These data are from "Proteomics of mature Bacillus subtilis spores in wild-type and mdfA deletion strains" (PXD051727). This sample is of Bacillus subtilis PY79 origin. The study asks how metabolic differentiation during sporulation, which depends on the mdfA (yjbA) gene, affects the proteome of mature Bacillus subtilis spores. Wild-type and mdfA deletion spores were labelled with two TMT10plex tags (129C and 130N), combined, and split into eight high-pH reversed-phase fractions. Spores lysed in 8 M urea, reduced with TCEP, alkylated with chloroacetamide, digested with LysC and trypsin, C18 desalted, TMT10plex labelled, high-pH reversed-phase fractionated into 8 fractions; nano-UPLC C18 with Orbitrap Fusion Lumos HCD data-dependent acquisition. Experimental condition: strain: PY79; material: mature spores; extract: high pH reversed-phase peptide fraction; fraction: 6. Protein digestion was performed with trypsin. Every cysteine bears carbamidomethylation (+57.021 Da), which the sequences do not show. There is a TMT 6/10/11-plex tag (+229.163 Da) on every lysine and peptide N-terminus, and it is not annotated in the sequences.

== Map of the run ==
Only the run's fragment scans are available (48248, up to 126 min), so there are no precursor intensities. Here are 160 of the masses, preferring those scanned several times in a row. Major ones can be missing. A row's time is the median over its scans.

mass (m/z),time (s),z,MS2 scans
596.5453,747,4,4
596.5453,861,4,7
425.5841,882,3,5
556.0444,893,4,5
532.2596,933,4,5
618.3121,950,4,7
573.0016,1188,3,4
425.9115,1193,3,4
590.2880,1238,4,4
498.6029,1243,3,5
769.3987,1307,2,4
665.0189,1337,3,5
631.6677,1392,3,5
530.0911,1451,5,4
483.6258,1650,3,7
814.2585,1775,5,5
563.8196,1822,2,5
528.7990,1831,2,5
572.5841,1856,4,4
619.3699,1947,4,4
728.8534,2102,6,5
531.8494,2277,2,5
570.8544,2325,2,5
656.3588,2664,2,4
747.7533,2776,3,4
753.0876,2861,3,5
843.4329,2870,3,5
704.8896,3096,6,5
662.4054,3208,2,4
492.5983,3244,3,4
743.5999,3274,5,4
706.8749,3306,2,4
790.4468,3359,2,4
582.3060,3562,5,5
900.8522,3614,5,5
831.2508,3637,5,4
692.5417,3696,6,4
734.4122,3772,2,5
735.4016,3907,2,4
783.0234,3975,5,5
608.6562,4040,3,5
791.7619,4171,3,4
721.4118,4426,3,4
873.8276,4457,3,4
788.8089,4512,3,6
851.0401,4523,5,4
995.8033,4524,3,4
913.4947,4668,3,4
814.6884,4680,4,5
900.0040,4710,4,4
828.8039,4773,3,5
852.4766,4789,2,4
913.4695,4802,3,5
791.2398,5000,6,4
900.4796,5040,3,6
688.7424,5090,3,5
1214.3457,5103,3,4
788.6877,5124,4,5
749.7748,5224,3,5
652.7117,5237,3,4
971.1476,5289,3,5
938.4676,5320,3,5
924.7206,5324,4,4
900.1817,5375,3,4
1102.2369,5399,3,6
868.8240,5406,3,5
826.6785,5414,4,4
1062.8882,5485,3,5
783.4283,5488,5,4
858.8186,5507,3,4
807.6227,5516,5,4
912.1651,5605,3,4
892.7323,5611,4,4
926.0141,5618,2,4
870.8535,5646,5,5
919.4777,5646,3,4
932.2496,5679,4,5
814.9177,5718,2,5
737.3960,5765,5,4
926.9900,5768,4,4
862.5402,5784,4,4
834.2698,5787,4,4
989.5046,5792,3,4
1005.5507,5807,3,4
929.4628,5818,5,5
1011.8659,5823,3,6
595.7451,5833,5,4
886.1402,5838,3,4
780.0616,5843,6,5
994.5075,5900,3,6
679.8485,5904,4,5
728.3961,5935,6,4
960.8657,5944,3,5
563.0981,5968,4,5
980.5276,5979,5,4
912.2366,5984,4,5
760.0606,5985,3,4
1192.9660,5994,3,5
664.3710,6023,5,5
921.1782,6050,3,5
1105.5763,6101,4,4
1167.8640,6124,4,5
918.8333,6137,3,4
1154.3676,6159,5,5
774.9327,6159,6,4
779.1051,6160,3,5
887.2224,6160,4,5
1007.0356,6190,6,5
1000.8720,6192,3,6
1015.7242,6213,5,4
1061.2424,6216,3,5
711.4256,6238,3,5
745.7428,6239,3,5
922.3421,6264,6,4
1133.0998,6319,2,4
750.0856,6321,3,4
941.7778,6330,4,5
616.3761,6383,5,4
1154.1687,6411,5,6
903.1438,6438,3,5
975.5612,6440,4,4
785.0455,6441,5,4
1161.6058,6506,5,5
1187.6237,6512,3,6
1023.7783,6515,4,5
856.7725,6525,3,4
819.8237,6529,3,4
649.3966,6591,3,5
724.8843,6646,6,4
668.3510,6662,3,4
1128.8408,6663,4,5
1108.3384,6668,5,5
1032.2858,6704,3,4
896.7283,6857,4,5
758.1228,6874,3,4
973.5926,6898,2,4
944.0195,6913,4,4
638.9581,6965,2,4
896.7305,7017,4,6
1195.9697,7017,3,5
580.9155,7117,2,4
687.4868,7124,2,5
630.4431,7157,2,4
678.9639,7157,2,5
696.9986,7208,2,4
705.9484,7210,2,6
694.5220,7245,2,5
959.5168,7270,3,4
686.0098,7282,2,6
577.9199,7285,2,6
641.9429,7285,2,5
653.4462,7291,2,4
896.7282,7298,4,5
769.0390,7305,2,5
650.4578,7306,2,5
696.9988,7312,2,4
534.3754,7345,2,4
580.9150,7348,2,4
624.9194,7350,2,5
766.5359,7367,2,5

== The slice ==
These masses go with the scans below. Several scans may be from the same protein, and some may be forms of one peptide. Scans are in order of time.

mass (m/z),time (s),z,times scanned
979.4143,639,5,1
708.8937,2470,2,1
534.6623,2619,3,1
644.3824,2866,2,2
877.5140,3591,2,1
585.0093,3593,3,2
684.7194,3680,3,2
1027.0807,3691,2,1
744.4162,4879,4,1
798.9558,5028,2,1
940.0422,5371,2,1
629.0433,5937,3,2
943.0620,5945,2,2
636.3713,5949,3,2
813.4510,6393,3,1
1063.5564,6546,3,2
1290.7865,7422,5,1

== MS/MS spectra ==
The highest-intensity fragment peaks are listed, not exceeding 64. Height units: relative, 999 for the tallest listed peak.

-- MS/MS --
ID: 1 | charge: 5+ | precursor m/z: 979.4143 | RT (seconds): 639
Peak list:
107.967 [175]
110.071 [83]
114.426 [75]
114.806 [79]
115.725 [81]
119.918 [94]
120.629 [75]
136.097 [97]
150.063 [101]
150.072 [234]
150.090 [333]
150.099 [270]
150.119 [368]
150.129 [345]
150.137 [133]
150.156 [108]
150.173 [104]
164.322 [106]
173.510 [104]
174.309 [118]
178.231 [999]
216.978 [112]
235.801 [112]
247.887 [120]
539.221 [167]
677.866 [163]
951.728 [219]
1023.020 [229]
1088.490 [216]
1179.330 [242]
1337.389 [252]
Matched peaks: none made
Best match: unassigned

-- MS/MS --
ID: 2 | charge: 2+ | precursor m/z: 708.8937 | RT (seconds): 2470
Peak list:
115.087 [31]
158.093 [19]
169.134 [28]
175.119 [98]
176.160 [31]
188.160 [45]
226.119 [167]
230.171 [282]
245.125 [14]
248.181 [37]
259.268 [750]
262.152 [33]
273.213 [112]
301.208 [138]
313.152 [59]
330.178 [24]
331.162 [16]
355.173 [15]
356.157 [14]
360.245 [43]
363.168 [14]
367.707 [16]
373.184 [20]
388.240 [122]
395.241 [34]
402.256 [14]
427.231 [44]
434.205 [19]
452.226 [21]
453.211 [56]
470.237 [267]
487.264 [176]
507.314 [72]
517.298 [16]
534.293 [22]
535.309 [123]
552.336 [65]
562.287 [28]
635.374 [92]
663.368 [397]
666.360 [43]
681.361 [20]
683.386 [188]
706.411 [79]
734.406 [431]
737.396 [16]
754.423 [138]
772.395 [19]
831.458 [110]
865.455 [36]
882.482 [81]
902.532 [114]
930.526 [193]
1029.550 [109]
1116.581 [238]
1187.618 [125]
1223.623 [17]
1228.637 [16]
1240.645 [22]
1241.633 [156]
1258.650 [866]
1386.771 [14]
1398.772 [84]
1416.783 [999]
Matched peaks: y1 at 175.119; y2 at 262.152; y4 at 487.264; y6 at 683.386; y7 at 754.423; y8 at 882.482; y9 at 1029.550; y10 at 1116.581; b1 at 301.208; b2 at 388.240; b3 at 535.309; b4 at 663.368; b5 at 734.406; b6 at 831.458; b7 at 930.526; y1-NH3 at 158.093; y2-NH3 at 245.125; y3-NH3 at 373.184; y4-NH3 at 470.237; y6-NH3 at 666.360; y7-NH3 at 737.396; y8-NH3 at 865.455; b3-H2O at 517.298; a1 at 273.213; a2 at 360.245; a3 at 507.314; a4 at 635.374; a5 at 706.411; a7 at 902.532; precursor at 1416.783; PQ internal at 226.119; PQS internal at 313.152; SFQ internal at 363.168; SFQA internal at 434.205; whole tag at 230.171
Best match: ASFQAPVPQSR
Probability: 99%
Source protein: Spore coat protein F-like protein YraG (yraG, O07919)

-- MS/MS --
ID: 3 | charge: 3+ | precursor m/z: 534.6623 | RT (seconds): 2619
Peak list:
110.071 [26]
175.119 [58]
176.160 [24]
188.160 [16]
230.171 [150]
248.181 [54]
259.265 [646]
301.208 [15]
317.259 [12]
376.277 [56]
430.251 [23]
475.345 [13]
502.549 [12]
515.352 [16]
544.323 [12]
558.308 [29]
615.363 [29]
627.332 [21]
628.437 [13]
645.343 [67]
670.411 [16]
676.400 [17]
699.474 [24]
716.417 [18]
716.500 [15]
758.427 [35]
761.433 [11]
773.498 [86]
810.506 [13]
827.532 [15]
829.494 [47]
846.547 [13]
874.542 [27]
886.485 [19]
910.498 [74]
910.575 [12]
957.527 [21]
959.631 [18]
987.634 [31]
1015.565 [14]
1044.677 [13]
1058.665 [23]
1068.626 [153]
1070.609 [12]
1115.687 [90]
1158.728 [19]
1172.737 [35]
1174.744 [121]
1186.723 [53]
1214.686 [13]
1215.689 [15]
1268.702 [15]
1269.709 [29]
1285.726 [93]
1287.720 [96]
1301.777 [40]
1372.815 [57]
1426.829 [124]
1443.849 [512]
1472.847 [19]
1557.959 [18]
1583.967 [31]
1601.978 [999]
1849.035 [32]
Matched peaks: y1 at 175.119; y5 at 544.323; y6 at 615.363; y8 at 829.494; y10 at 1015.565; b3 at 773.498; b4 at 874.542; b5 at 987.634; b6 at 1058.665; b7 at 1115.687; b8 at 1186.723; a4 at 846.547; a5 at 959.631; a8 at 1158.728; precursor at 1601.978; whole tag at 230.171
Best match: KADTLAGALQR
Probability: 90%
Source protein: ATP-dependent RecD2 DNA helicase (recD2, O34481)

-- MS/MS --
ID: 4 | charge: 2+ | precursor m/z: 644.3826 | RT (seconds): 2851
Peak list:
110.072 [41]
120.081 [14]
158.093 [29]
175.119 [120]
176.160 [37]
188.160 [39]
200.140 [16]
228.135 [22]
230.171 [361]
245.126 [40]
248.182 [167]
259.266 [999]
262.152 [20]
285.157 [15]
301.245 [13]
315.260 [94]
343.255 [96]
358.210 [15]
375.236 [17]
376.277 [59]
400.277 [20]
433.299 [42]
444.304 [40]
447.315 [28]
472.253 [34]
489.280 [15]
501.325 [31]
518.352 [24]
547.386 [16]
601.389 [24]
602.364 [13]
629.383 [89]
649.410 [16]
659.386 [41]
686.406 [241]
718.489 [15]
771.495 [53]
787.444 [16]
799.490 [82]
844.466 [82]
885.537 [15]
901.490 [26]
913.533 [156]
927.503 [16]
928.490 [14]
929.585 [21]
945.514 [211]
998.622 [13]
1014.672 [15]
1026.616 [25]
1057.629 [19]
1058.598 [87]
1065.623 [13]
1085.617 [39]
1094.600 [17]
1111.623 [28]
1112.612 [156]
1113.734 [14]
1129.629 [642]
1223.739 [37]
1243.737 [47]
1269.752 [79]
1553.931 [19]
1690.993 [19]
Matched peaks: y1 at 175.119; y2 at 262.152; y3 at 375.236; y4 at 489.280; y5 at 602.364; y6 at 659.386; y7 at 787.444; y8 at 844.466; y9 at 945.514; b1 at 343.255; b2 at 444.304; b3 at 501.325; b4 at 629.383; b5 at 686.406; b6 at 799.490; b7 at 913.533; b8 at 1026.616; y1-NH3 at 158.093; y2-NH3 at 245.126; y3-NH3 at 358.210; y4-NH3 at 472.253; y9-H2O at 927.503; y9-NH3 at 928.490; a1 at 315.260; a4 at 601.389; a6 at 771.495; a7 at 885.537; a8 at 998.622; GIN internal at 285.157; whole tag at 230.171
Best match: LTGQGINLSR
Probability: 99%
Source protein: GTPase HflX (hflX, P94478)

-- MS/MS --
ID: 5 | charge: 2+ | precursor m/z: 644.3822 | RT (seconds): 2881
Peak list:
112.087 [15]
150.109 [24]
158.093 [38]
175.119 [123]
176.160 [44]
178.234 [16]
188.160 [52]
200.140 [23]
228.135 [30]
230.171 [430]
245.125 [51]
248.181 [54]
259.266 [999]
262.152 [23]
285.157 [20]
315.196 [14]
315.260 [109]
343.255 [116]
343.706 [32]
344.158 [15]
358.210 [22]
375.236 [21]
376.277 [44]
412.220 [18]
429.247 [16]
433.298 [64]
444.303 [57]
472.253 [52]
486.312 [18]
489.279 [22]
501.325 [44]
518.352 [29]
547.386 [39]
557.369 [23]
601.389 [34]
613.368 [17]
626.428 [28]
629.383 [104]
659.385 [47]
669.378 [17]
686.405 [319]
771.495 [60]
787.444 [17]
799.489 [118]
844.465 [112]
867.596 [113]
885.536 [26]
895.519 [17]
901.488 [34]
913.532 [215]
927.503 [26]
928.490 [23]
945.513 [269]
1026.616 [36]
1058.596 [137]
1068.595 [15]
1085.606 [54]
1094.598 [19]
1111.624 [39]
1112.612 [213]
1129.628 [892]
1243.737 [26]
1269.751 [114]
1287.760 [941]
The same precursor as scan 4. Recurring here: scan 4's y1, y2, y3, y4, y6, y7, y8 and y9.
Matched peaks: y1 at 175.119; y2 at 262.152; y3 at 375.236; y4 at 489.279; y6 at 659.385; y7 at 787.444; y8 at 844.465; y9 at 945.513; b1 at 343.255; b2 at 444.303; b3 at 501.325; b4 at 629.383; b5 at 686.405; b6 at 799.489; b7 at 913.532; b8 at 1026.616; y1-NH3 at 158.093; y2-NH3 at 245.125; y3-NH3 at 358.210; y4-NH3 at 472.253; y9-H2O at 927.503; y9-NH3 at 928.490; b5-NH3 at 669.378; b7-H2O at 895.519; a1 at 315.260; a4 at 601.389; a6 at 771.495; a7 at 885.536; precursor at 1287.760; GIN internal at 285.157; TGQG internal at 344.158; R-NH3 immonium at 112.087; whole tag at 230.171
Best match: LTGQGINLSR
Probability: 99%
Source protein: GTPase HflX (hflX, P94478)

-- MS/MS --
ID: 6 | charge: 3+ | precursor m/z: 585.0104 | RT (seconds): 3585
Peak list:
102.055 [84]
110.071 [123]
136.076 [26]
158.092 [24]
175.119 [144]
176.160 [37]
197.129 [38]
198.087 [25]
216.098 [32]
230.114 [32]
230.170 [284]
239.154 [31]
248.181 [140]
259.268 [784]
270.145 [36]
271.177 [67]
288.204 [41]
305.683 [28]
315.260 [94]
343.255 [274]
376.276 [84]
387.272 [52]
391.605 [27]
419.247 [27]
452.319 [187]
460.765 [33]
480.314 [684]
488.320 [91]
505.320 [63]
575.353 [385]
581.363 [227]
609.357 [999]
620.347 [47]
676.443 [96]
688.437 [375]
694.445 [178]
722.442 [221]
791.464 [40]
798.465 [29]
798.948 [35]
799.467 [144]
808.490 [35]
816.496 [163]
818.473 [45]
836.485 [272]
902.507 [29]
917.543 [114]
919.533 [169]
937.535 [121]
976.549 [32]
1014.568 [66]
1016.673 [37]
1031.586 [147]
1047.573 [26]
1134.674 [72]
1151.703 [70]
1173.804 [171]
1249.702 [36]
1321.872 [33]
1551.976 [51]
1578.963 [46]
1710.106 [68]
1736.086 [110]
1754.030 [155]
Matched peaks: y1 at 175.119; y2 at 288.204; y3 at 387.272; y4 at 488.320; y5 at 575.353; y6 at 688.437; y7 at 816.496; y8 at 917.543; y9 at 1031.586; b1 at 343.255; b2 at 480.314; b3 at 609.357; b4 at 722.442; b5 at 836.485; b6 at 937.535; y1-NH3 at 158.092; y2-NH3 at 271.177; y7-NH3 at 799.467; y9-NH3 at 1014.568; b5-H2O at 818.473; b7-H2O at 1047.573; a1 at 315.260; a2 at 452.319; a3 at 581.363; a4 at 694.445; a5 at 808.490; NT-H2O internal at 198.087; NT internal at 216.098; TQ internal at 230.114; E immonium at 102.055; H immonium at 110.071; whole tag at 230.170
Best match: IHEINTQLSTVIR
Probability: 99%
Source protein: GTPase HflX (hflX, P94478)

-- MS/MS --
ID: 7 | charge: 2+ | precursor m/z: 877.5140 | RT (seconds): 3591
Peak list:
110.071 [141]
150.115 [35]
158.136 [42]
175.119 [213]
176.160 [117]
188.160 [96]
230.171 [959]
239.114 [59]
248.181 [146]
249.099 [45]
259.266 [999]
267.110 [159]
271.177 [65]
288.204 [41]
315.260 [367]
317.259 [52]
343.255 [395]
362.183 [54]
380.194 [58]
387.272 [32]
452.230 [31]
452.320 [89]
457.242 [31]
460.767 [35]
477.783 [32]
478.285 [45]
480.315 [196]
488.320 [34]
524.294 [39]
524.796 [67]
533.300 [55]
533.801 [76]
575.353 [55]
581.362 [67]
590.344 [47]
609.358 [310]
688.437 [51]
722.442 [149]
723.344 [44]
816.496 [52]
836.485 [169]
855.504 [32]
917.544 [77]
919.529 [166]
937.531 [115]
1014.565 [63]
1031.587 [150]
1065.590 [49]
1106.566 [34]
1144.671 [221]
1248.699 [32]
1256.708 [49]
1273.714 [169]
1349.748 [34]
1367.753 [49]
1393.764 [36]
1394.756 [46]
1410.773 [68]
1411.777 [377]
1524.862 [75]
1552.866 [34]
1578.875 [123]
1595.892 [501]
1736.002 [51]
Matched peaks: y1 at 175.119; y2 at 288.204; y3 at 387.272; y4 at 488.320; y5 at 575.353; y6 at 688.437; y7 at 816.496; y8 at 917.544; y9 at 1031.587; y10 at 1144.671; y11 at 1273.714; y12 at 1410.773; b1 at 343.255; b2 at 480.315; b3 at 609.358; b4 at 722.442; b5 at 836.485; b6 at 937.531; b7 at 1065.590; b7^2 at 533.300; y2-NH3 at 271.177; y9-NH3 at 1014.565; b6-H2O at 919.529; b7-H2O^2 at 524.294; a1 at 315.260; a2 at 452.320; a3 at 581.362; HE-CO internal at 239.114; HE-H2O internal at 249.099; HE internal at 267.110; HEI-H2O internal at 362.183; HEI internal at 380.194; INTQ internal at 457.242; H immonium at 110.071; whole tag at 230.171; b7-H2O^2 isotope at 524.796; b7^2 isotope at 533.801; y12 isotope at 1411.777
Best match: IHEINTQLSTVIR as its M+1 isotope
Probability: 99%
Source protein: GTPase HflX (hflX, P94478)

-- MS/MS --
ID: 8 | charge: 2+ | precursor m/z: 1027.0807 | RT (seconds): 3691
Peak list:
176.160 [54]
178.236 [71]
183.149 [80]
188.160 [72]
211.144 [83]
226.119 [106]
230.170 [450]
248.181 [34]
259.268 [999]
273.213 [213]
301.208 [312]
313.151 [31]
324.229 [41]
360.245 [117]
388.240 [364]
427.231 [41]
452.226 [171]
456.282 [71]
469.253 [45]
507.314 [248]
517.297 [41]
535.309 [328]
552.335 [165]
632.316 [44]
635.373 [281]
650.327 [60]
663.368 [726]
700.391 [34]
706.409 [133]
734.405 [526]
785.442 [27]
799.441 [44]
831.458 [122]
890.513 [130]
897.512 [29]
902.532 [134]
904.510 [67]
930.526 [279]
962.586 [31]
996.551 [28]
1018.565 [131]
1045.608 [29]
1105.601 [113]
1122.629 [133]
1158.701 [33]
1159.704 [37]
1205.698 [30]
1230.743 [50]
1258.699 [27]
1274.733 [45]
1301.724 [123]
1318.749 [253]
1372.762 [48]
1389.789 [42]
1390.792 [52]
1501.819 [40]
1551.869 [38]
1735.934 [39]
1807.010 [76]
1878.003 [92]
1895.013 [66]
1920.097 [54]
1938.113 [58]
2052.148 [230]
Matched peaks: y4 at 456.282; y8 at 897.512; y10 at 1122.629; y12 at 1318.749; y13 at 1389.789; b1 at 301.208; b2 at 388.240; b3 at 535.309; b4 at 663.368; b5 at 734.405; b6 at 831.458; b7 at 930.526; b15 at 1807.010; b16 at 1920.097; y10-NH3 at 1105.601; y12-NH3 at 1301.724; y13-NH3 at 1372.762; b3-H2O at 517.297; a1 at 273.213; a2 at 360.245; a3 at 507.314; a4 at 635.373; a5 at 706.409; a7 at 902.532; precursor at 2052.148; PI-CO internal at 183.149; PI internal at 211.144; PQ internal at 226.119; PQS internal at 313.151; PII internal at 324.229; PQSR internal at 469.253; whole tag at 230.170; y13 isotope at 1390.792
Best match: ASFQAPVPQSRPTPIIN as its M+1 isotope
Probability: 99%
Source protein: Spore coat protein F-like protein YraG (yraG, O07919)

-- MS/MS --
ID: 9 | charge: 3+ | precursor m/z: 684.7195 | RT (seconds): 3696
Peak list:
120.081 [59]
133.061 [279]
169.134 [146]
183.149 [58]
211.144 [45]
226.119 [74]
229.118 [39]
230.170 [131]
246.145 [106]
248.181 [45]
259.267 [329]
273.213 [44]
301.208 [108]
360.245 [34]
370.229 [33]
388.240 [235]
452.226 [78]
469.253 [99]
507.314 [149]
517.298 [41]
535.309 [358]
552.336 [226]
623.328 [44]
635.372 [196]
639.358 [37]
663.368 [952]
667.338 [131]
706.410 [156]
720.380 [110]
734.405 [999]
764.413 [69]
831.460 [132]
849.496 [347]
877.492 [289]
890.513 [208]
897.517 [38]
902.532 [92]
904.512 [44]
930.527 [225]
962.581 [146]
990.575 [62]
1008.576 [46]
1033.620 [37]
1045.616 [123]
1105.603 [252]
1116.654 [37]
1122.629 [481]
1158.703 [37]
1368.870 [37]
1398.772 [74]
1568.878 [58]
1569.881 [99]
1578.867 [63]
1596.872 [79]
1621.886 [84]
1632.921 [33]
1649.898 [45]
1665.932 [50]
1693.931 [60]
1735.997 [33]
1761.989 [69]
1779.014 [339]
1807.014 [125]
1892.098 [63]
Compared with scan 2, the neutral mass is about 635.36 Da heavier. The peaks in common include scan 2's b1, b2, b3, b4, b5, b6 and b7. Shifted by that mass: scan 2's y2 to 897.517 (y8 here), y4 to 1122.629 (y10 here).
Matched peaks: y1 at 133.061; y2 at 246.145; y8 at 897.517; y10 at 1122.629; b1 at 301.208; b2 at 388.240; b3 at 535.309; b4 at 663.368; b5 at 734.405; b6 at 831.460; b7 at 930.527; b11 at 1398.772; b13 at 1596.872; b14 at 1693.931; b15 at 1807.014; y2-NH3 at 229.118; y10-NH3 at 1105.603; b2-H2O at 370.229; b3-H2O at 517.298; b13-H2O at 1578.867; a1 at 273.213; a2 at 360.245; a3 at 507.314; a4 at 635.372; a5 at 706.410; a7 at 902.532; a13 at 1568.878; a14 at 1665.932; a15 at 1779.014; PI-CO internal at 183.149; PI internal at 211.144; PQ internal at 226.119; PQSR internal at 469.253; F immonium at 120.081; whole tag at 230.170; a13 isotope at 1569.881
Best match: ASFQAPVPQSRPTPIIN
Probability: 99%
Source protein: Spore coat protein F-like protein YraG (yraG, O07919)

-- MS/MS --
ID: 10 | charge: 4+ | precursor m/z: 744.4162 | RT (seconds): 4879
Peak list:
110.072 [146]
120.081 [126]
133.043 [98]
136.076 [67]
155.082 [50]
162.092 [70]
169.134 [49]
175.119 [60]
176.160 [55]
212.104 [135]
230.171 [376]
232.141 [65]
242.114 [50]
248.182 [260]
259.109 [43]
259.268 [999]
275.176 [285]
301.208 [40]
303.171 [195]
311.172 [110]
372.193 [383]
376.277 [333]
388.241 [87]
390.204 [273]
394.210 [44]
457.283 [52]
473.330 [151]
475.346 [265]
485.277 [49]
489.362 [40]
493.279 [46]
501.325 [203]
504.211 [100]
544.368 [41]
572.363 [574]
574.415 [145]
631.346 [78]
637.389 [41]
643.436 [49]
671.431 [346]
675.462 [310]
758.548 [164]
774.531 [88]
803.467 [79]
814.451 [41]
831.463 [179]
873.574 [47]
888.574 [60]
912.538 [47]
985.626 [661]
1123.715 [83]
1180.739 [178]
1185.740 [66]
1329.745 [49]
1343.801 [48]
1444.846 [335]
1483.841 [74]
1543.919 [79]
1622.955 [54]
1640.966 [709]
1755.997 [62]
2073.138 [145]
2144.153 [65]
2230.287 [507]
Matched peaks: y1 at 175.119; y4 at 758.548; y5 at 873.574; y7 at 1123.715; y8 at 1180.739; y9 at 1343.801; y10 at 1444.846; y11 at 1543.919; y12 at 1640.966; y13 at 1755.997; b1 at 301.208; b2 at 388.241; b3 at 501.325; b4 at 572.363; b5 at 671.431; b6 at 831.463; y12-H2O at 1622.955; a3 at 473.330; a4 at 544.368; a5 at 643.436; a6 at 803.467; PGS internal at 242.114; PGSFD internal at 504.211; H immonium at 110.072; F immonium at 120.081; C(cam) immonium at 133.043; Y immonium at 136.076; whole tag at 230.171
Best match: ASIAVCPGSFDPVTYGHLDIIKR
Probability: 90%
Source protein: Phosphopantetheine adenylyltransferase (coaD, O34797)

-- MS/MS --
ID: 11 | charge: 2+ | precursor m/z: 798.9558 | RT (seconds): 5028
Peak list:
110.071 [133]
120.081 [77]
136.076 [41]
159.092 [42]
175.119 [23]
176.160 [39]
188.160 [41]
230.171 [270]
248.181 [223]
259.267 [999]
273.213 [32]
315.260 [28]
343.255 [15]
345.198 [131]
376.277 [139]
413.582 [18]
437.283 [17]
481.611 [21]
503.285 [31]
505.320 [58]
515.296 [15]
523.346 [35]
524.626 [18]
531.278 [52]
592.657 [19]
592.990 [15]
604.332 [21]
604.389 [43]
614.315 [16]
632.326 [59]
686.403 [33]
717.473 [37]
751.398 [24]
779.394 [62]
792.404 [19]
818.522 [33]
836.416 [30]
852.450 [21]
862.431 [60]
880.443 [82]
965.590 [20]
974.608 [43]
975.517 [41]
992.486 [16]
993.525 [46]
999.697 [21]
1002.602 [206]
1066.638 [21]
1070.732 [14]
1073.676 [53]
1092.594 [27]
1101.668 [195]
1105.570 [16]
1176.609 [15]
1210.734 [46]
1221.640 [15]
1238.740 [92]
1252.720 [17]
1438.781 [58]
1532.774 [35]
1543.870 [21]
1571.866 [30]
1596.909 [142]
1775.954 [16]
Matched peaks: y1 at 376.277; y2 at 505.320; y3 at 604.389; y4 at 717.473; y5 at 818.522; y6 at 965.590; y7 at 1066.638; y8 at 1252.720; b1 at 345.198; b2 at 531.278; b3 at 632.326; b4 at 779.394; b5 at 880.443; b6 at 993.525; b7 at 1092.594; b8 at 1221.640; b3-H2O at 614.315; b5-H2O at 862.431; b6-H2O at 975.517; a2 at 503.285; a3 at 604.332; a4 at 751.398; a5 at 852.450; precursor at 1596.909; F immonium at 120.081; W immonium at 159.092; whole tag at 230.171
Best match: DWTFTLVEK
Probability: 99%
Source protein: Uncharacterized protein YoaF (yoaF, O31829)

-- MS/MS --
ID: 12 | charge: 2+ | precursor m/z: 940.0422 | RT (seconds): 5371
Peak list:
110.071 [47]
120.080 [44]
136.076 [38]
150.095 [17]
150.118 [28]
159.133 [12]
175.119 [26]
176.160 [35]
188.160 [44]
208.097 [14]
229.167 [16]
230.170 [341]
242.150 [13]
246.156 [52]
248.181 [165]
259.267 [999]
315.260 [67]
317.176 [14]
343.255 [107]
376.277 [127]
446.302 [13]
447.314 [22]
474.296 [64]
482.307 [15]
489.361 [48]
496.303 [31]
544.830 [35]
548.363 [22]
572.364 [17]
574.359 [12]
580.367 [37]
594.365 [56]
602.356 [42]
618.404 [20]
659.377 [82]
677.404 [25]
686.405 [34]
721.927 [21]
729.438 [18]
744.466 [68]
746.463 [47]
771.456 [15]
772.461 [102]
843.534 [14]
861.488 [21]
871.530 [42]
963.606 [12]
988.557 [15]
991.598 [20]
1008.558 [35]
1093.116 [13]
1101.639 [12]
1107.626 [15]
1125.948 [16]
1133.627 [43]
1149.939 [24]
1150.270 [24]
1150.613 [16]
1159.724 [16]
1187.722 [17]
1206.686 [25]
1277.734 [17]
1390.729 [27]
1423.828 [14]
Matched peaks: y1 at 376.277; y2 at 489.361; y3 at 618.404; y4 at 746.463; y5 at 861.488; y6 at 1008.558; y7 at 1107.626; y9 at 1277.734; b1 at 343.255; b2 at 474.296; b3 at 602.356; b4 at 659.377; b5 at 772.461; b6 at 871.530; b8 at 1133.627; b10 at 1390.729; y4-NH3 at 729.438; a1 at 315.260; a2 at 446.302; a3 at 574.359; a5 at 744.466; a6 at 843.534; F immonium at 120.080; whole tag at 230.170
Best match: LMQGLVFDQELK
Probability: 99%
Source protein: Spore coat protein F-like protein YraG (yraG, O07919)
Another precursor seems to contribute: FKQEPVPSAVILDM[Oxidation]LETAK [z=3] - y2 at 447.314; y3 at 548.363; y4 at 677.404; b4 at 991.598; b6 at 1187.722

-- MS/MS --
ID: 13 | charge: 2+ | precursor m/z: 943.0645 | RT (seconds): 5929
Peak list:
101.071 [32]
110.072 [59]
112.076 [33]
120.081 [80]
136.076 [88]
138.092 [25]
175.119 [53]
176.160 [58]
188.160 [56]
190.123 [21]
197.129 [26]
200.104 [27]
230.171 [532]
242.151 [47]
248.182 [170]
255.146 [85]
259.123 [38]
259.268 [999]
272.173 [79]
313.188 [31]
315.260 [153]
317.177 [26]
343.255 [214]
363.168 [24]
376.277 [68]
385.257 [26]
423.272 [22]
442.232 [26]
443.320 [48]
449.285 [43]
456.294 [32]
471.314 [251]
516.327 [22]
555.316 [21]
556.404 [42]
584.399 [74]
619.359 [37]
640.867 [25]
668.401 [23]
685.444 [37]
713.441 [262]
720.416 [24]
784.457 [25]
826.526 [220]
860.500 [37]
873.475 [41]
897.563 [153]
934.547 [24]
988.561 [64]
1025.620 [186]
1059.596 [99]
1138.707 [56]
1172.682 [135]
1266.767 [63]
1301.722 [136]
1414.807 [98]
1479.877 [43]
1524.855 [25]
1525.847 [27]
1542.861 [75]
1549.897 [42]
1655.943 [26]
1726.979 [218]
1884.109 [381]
Matched peaks: y1 at 175.119; y2 at 272.173; y3 at 385.257; y4 at 456.294; y5 at 619.359; y7 at 860.500; y8 at 988.561; y9 at 1059.596; y10 at 1172.682; y11 at 1301.722; y12 at 1414.807; y13 at 1542.861; b1 at 343.255; b2 at 471.314; b3 at 584.399; b4 at 713.441; b5 at 826.526; b6 at 897.563; b7 at 1025.620; b8 at 1138.707; b9 at 1266.767; y2-NH3 at 255.146; y13-H2O at 1524.855; y13-NH3 at 1525.847; a1 at 315.260; a2 at 443.320; a3 at 556.404; a4 at 685.444; precursor-NH3^2 at 934.547; AQ internal at 200.104; QI internal at 242.151; LAQ internal at 313.188; QYA internal at 363.168; ELAQ internal at 442.232; Q immonium at 101.071; Y immonium at 136.076; whole tag at 230.171
Best match: LQIELAQLQYALPR
Probability: 90%
Source protein: GTPase HflX (hflX, P94478)

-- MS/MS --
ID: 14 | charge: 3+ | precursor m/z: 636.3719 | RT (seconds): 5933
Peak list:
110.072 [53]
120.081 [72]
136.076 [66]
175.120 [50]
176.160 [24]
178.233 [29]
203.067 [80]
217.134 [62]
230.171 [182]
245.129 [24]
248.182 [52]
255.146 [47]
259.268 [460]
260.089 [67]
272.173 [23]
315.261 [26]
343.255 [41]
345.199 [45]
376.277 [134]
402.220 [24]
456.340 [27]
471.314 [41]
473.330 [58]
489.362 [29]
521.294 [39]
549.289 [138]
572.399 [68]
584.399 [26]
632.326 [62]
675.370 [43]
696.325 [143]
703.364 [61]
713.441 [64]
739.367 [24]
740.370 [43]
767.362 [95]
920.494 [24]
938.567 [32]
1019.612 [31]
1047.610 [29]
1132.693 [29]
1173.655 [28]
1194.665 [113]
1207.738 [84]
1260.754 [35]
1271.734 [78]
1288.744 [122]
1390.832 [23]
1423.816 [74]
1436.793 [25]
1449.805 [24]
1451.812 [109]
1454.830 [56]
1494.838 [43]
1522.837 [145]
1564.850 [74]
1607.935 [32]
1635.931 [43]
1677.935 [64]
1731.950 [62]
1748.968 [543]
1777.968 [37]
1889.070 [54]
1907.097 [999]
Matched peaks: none made
Best match: no reliable match

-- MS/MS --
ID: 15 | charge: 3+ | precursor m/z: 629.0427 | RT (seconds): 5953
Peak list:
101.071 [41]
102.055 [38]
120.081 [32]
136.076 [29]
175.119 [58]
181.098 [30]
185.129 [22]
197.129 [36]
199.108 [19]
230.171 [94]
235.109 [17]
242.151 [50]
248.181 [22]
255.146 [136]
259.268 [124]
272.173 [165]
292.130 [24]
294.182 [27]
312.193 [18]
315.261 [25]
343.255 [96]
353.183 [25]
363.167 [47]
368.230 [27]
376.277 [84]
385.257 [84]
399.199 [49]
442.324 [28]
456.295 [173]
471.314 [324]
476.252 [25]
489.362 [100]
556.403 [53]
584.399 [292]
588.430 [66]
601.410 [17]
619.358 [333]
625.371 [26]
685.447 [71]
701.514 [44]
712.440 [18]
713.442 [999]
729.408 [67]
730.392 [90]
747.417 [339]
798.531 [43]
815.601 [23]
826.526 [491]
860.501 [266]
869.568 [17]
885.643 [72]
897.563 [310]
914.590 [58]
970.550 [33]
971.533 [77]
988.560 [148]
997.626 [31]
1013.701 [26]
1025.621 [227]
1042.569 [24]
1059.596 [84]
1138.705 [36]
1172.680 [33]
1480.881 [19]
The same neutral mass as scan 13, at another charge and at about the same time. The peaks in common include scan 13's y2, y3, y4, y5, y7, y8, y9 and y10.
Matched peaks: y1 at 175.119; y2 at 272.173; y3 at 385.257; y4 at 456.295; y5 at 619.358; y6 at 747.417; y7 at 860.501; y8 at 988.560; y9 at 1059.596; y10 at 1172.680; b1 at 343.255; b2 at 471.314; b3 at 584.399; b4 at 713.442; b5 at 826.526; b6 at 897.563; b7 at 1025.621; b8 at 1138.705; y2-NH3 at 255.146; y3-NH3 at 368.230; y6-NH3 at 730.392; y8-NH3 at 971.533; y9-NH3 at 1042.569; a1 at 315.261; a3 at 556.403; a4 at 685.447; a5 at 798.531; a6 at 869.568; a7 at 997.626; LA internal at 185.129; YA internal at 235.109; QI internal at 242.151; QY internal at 292.130; QYA internal at 363.167; LQYA internal at 476.252; Q immonium at 101.071; E immonium at 102.055; Y immonium at 136.076; whole tag at 230.171
Best match: LQIELAQLQYALPR
Probability: 99%
Source protein: GTPase HflX (hflX, P94478)

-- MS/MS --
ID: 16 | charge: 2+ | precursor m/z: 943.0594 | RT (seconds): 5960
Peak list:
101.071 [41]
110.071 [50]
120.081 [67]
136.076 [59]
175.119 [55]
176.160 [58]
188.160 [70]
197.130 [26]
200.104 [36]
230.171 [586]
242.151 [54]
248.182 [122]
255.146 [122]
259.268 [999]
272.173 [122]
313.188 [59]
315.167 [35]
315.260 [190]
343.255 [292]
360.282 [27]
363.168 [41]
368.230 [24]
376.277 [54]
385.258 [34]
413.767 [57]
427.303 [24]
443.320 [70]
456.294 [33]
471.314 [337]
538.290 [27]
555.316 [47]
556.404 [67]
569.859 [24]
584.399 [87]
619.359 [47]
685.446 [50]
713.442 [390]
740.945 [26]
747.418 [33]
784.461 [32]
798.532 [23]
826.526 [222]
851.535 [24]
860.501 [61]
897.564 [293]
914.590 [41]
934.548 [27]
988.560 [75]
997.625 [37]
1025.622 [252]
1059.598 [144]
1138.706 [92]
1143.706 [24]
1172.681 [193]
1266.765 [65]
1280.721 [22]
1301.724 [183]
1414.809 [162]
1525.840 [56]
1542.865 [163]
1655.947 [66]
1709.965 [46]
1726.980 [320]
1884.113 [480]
The same neutral mass as scan 15, at another charge and at about the same time. Shared peaks include scan 15's y3, y4, y5, y6, y7, y8, y9 and y10.
Matched peaks: y1 at 175.119; y2 at 272.173; y3 at 385.258; y4 at 456.294; y5 at 619.359; y6 at 747.418; y7 at 860.501; y8 at 988.560; y9 at 1059.598; y10 at 1172.681; y11 at 1301.724; y12 at 1414.809; y13 at 1542.865; b1 at 343.255; b2 at 471.314; b3 at 584.399; b4 at 713.442; b5 at 826.526; b6 at 897.564; b7 at 1025.622; b8 at 1138.706; b9 at 1266.765; y2-NH3 at 255.146; y3-NH3 at 368.230; y13-NH3 at 1525.840; a1 at 315.260; a2 at 443.320; a3 at 556.404; a4 at 685.446; a5 at 798.532; a7 at 997.625; precursor-NH3^2 at 934.548; AQ internal at 200.104; QI internal at 242.151; LAQ internal at 313.188; QYA internal at 363.168; Q immonium at 101.071; Y immonium at 136.076; whole tag at 230.171
Best match: LQIELAQLQYALPR
Probability: 99%
Source protein: GTPase HflX (hflX, P94478)

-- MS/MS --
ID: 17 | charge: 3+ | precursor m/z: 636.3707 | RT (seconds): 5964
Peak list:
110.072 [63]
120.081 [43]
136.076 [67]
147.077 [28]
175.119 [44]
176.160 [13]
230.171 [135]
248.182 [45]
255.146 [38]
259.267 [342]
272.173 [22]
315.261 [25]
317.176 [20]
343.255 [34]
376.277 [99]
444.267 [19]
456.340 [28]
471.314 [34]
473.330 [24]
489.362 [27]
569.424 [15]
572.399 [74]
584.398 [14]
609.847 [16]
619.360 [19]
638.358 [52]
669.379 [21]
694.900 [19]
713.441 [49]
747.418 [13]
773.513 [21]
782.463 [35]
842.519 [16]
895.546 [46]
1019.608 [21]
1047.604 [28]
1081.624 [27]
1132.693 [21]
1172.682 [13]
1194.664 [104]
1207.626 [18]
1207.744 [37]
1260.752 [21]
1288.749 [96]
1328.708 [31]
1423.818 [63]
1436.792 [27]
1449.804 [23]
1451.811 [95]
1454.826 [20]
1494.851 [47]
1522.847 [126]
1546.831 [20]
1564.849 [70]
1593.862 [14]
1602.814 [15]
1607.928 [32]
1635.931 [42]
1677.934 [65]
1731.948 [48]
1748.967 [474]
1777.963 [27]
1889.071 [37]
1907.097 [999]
Against scan 13, this peptide measures about 21.98 Da heavier. Recurring here: that scan's b1, b2, b3, y1, y2, y5 and y10. Shifted by that mass: that scan's b7 to 1047.604, b9 to 1288.749, y12 to 1436.792, y13 to 1564.849.
Matched peaks: y1 at 175.119; y2 at 272.173; y5 at 619.360; y6 at 747.418; y10 at 1172.682; y12 at 1436.792; y13 at 1564.849; b1 at 343.255; b2 at 471.314; b3 at 584.398; b7 at 1047.604; b9 at 1288.749; b10 at 1451.811; b11 at 1522.847; b12 at 1635.931; y2-NH3 at 255.146; y13-H2O at 1546.831; a1 at 315.261; a7 at 1019.608; a9 at 1260.752; a10 at 1423.818; a11 at 1494.851; a12 at 1607.928; precursor at 1907.097; Y immonium at 136.076; whole tag at 230.171
Best match: LQIELAQLQYALPR plus a sodium ion in place of a proton (+21.982 Da), site not determined
Probability: 90%
Source protein: GTPase HflX (hflX, P94478)

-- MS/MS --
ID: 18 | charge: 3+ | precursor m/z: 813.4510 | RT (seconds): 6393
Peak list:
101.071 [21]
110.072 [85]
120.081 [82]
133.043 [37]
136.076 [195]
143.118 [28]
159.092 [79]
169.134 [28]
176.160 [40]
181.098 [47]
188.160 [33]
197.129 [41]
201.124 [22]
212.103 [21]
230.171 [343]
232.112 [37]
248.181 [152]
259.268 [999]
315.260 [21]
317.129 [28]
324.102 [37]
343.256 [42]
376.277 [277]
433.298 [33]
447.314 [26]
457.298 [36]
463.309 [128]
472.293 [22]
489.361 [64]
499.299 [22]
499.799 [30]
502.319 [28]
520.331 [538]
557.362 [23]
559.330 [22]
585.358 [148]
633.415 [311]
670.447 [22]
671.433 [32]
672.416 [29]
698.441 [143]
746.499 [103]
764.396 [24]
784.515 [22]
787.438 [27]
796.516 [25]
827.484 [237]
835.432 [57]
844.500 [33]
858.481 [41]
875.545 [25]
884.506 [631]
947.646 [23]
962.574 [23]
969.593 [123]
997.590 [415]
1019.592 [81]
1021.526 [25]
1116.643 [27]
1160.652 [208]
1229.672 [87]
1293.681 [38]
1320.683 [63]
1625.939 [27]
Matched peaks: y1 at 376.277; y2 at 463.309; y3 at 520.331; y4 at 633.415; y5 at 746.499; y6 at 875.545; y7 at 962.574; y8 at 1019.592; b1 at 343.256; b2 at 457.298; b3 at 585.358; b4 at 698.441; b5 at 827.484; b6 at 884.506; b7 at 997.590; b8 at 1160.652; b9 at 1320.683; y3-H2O at 502.319; a1 at 315.260; a3 at 557.362; a4 at 670.447; a7 at 969.593; CVG internal at 317.129; YC internal at 324.102; Q immonium at 101.071; C(cam) immonium at 133.043; Y immonium at 136.076; whole tag at 230.171
Best match: LNQIEGIYCVGSEILGSK
Probability: 99%
Source protein: Arginine decarboxylase (speA, P21885)

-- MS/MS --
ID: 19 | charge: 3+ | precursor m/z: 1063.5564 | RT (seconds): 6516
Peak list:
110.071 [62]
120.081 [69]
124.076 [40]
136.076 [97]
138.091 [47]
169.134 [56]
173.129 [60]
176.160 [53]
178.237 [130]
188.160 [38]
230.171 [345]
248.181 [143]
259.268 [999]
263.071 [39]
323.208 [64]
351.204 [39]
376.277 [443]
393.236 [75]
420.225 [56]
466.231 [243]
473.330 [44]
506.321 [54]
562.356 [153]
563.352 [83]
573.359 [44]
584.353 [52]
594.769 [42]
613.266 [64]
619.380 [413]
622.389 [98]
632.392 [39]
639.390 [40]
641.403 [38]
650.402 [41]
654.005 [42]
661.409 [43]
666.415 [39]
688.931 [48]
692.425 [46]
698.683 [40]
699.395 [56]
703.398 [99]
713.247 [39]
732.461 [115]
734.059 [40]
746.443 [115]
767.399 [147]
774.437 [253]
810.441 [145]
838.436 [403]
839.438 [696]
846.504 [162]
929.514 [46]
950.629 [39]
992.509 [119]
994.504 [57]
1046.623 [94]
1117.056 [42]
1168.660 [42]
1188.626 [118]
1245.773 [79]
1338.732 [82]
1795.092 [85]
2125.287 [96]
Matched peaks: none made
Best match: none found

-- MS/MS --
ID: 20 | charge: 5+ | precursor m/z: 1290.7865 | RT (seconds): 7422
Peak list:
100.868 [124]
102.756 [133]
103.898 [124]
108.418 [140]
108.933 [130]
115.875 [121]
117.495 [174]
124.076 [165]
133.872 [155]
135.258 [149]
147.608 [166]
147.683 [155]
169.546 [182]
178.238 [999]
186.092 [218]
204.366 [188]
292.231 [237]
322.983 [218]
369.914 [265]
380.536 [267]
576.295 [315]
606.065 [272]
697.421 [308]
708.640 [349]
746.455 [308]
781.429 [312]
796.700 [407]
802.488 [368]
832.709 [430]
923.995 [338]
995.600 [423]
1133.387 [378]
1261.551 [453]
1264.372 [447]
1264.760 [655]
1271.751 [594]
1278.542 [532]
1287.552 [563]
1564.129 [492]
Matched peaks: none made
Best match: unknown

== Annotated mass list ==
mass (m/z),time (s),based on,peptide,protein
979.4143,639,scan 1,no label,-
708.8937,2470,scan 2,ASFQAPVPQSR,yraG
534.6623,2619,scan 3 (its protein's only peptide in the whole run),KADTLAGALQR,recD2 (rests on one peptide)
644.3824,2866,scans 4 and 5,LTGQGINLSR,hflX
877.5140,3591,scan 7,IHEINTQLSTVIR as its M+1 isotope,hflX
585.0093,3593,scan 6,IHEINTQLSTVIR,hflX
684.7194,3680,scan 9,ASFQAPVPQSRPTPIIN,yraG
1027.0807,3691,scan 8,ASFQAPVPQSRPTPIIN as its M+1 isotope,yraG
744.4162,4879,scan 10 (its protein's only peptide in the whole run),ASIAVCPGSFDPVTYGHLDIIKR,coaD (rests on one peptide)
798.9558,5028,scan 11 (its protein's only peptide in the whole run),DWTFTLVEK,yoaF (rests on one peptide)
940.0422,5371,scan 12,LMQGLVFDQELK,yraG
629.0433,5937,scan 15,LQIELAQLQYALPR,hflX
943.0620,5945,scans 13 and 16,LQIELAQLQYALPR,hflX
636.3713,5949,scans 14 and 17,"LQIELAQLQYALPR and a sodium ion in place of a proton (+21.982 Da), position not fixed by the fragments",hflX
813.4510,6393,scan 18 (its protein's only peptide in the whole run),LNQIEGIYCVGSEILGSK,speA (rests on one peptide)
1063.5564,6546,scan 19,no label,-
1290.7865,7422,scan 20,no label,-

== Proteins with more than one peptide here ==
- Scans 2, 8, 9 and 12: 3 peptides of Spore coat protein F-like protein YraG (yraG, O07919). These scans cover residues 30-41 and 65-81 of its 81 residues.
- Scans 4, 5, 6, 7, 13, 15, 16 and 17: 3 peptides of GTPase HflX (hflX, P94478). These scans cover residues 125-148 and 174-186 of its 420 residues.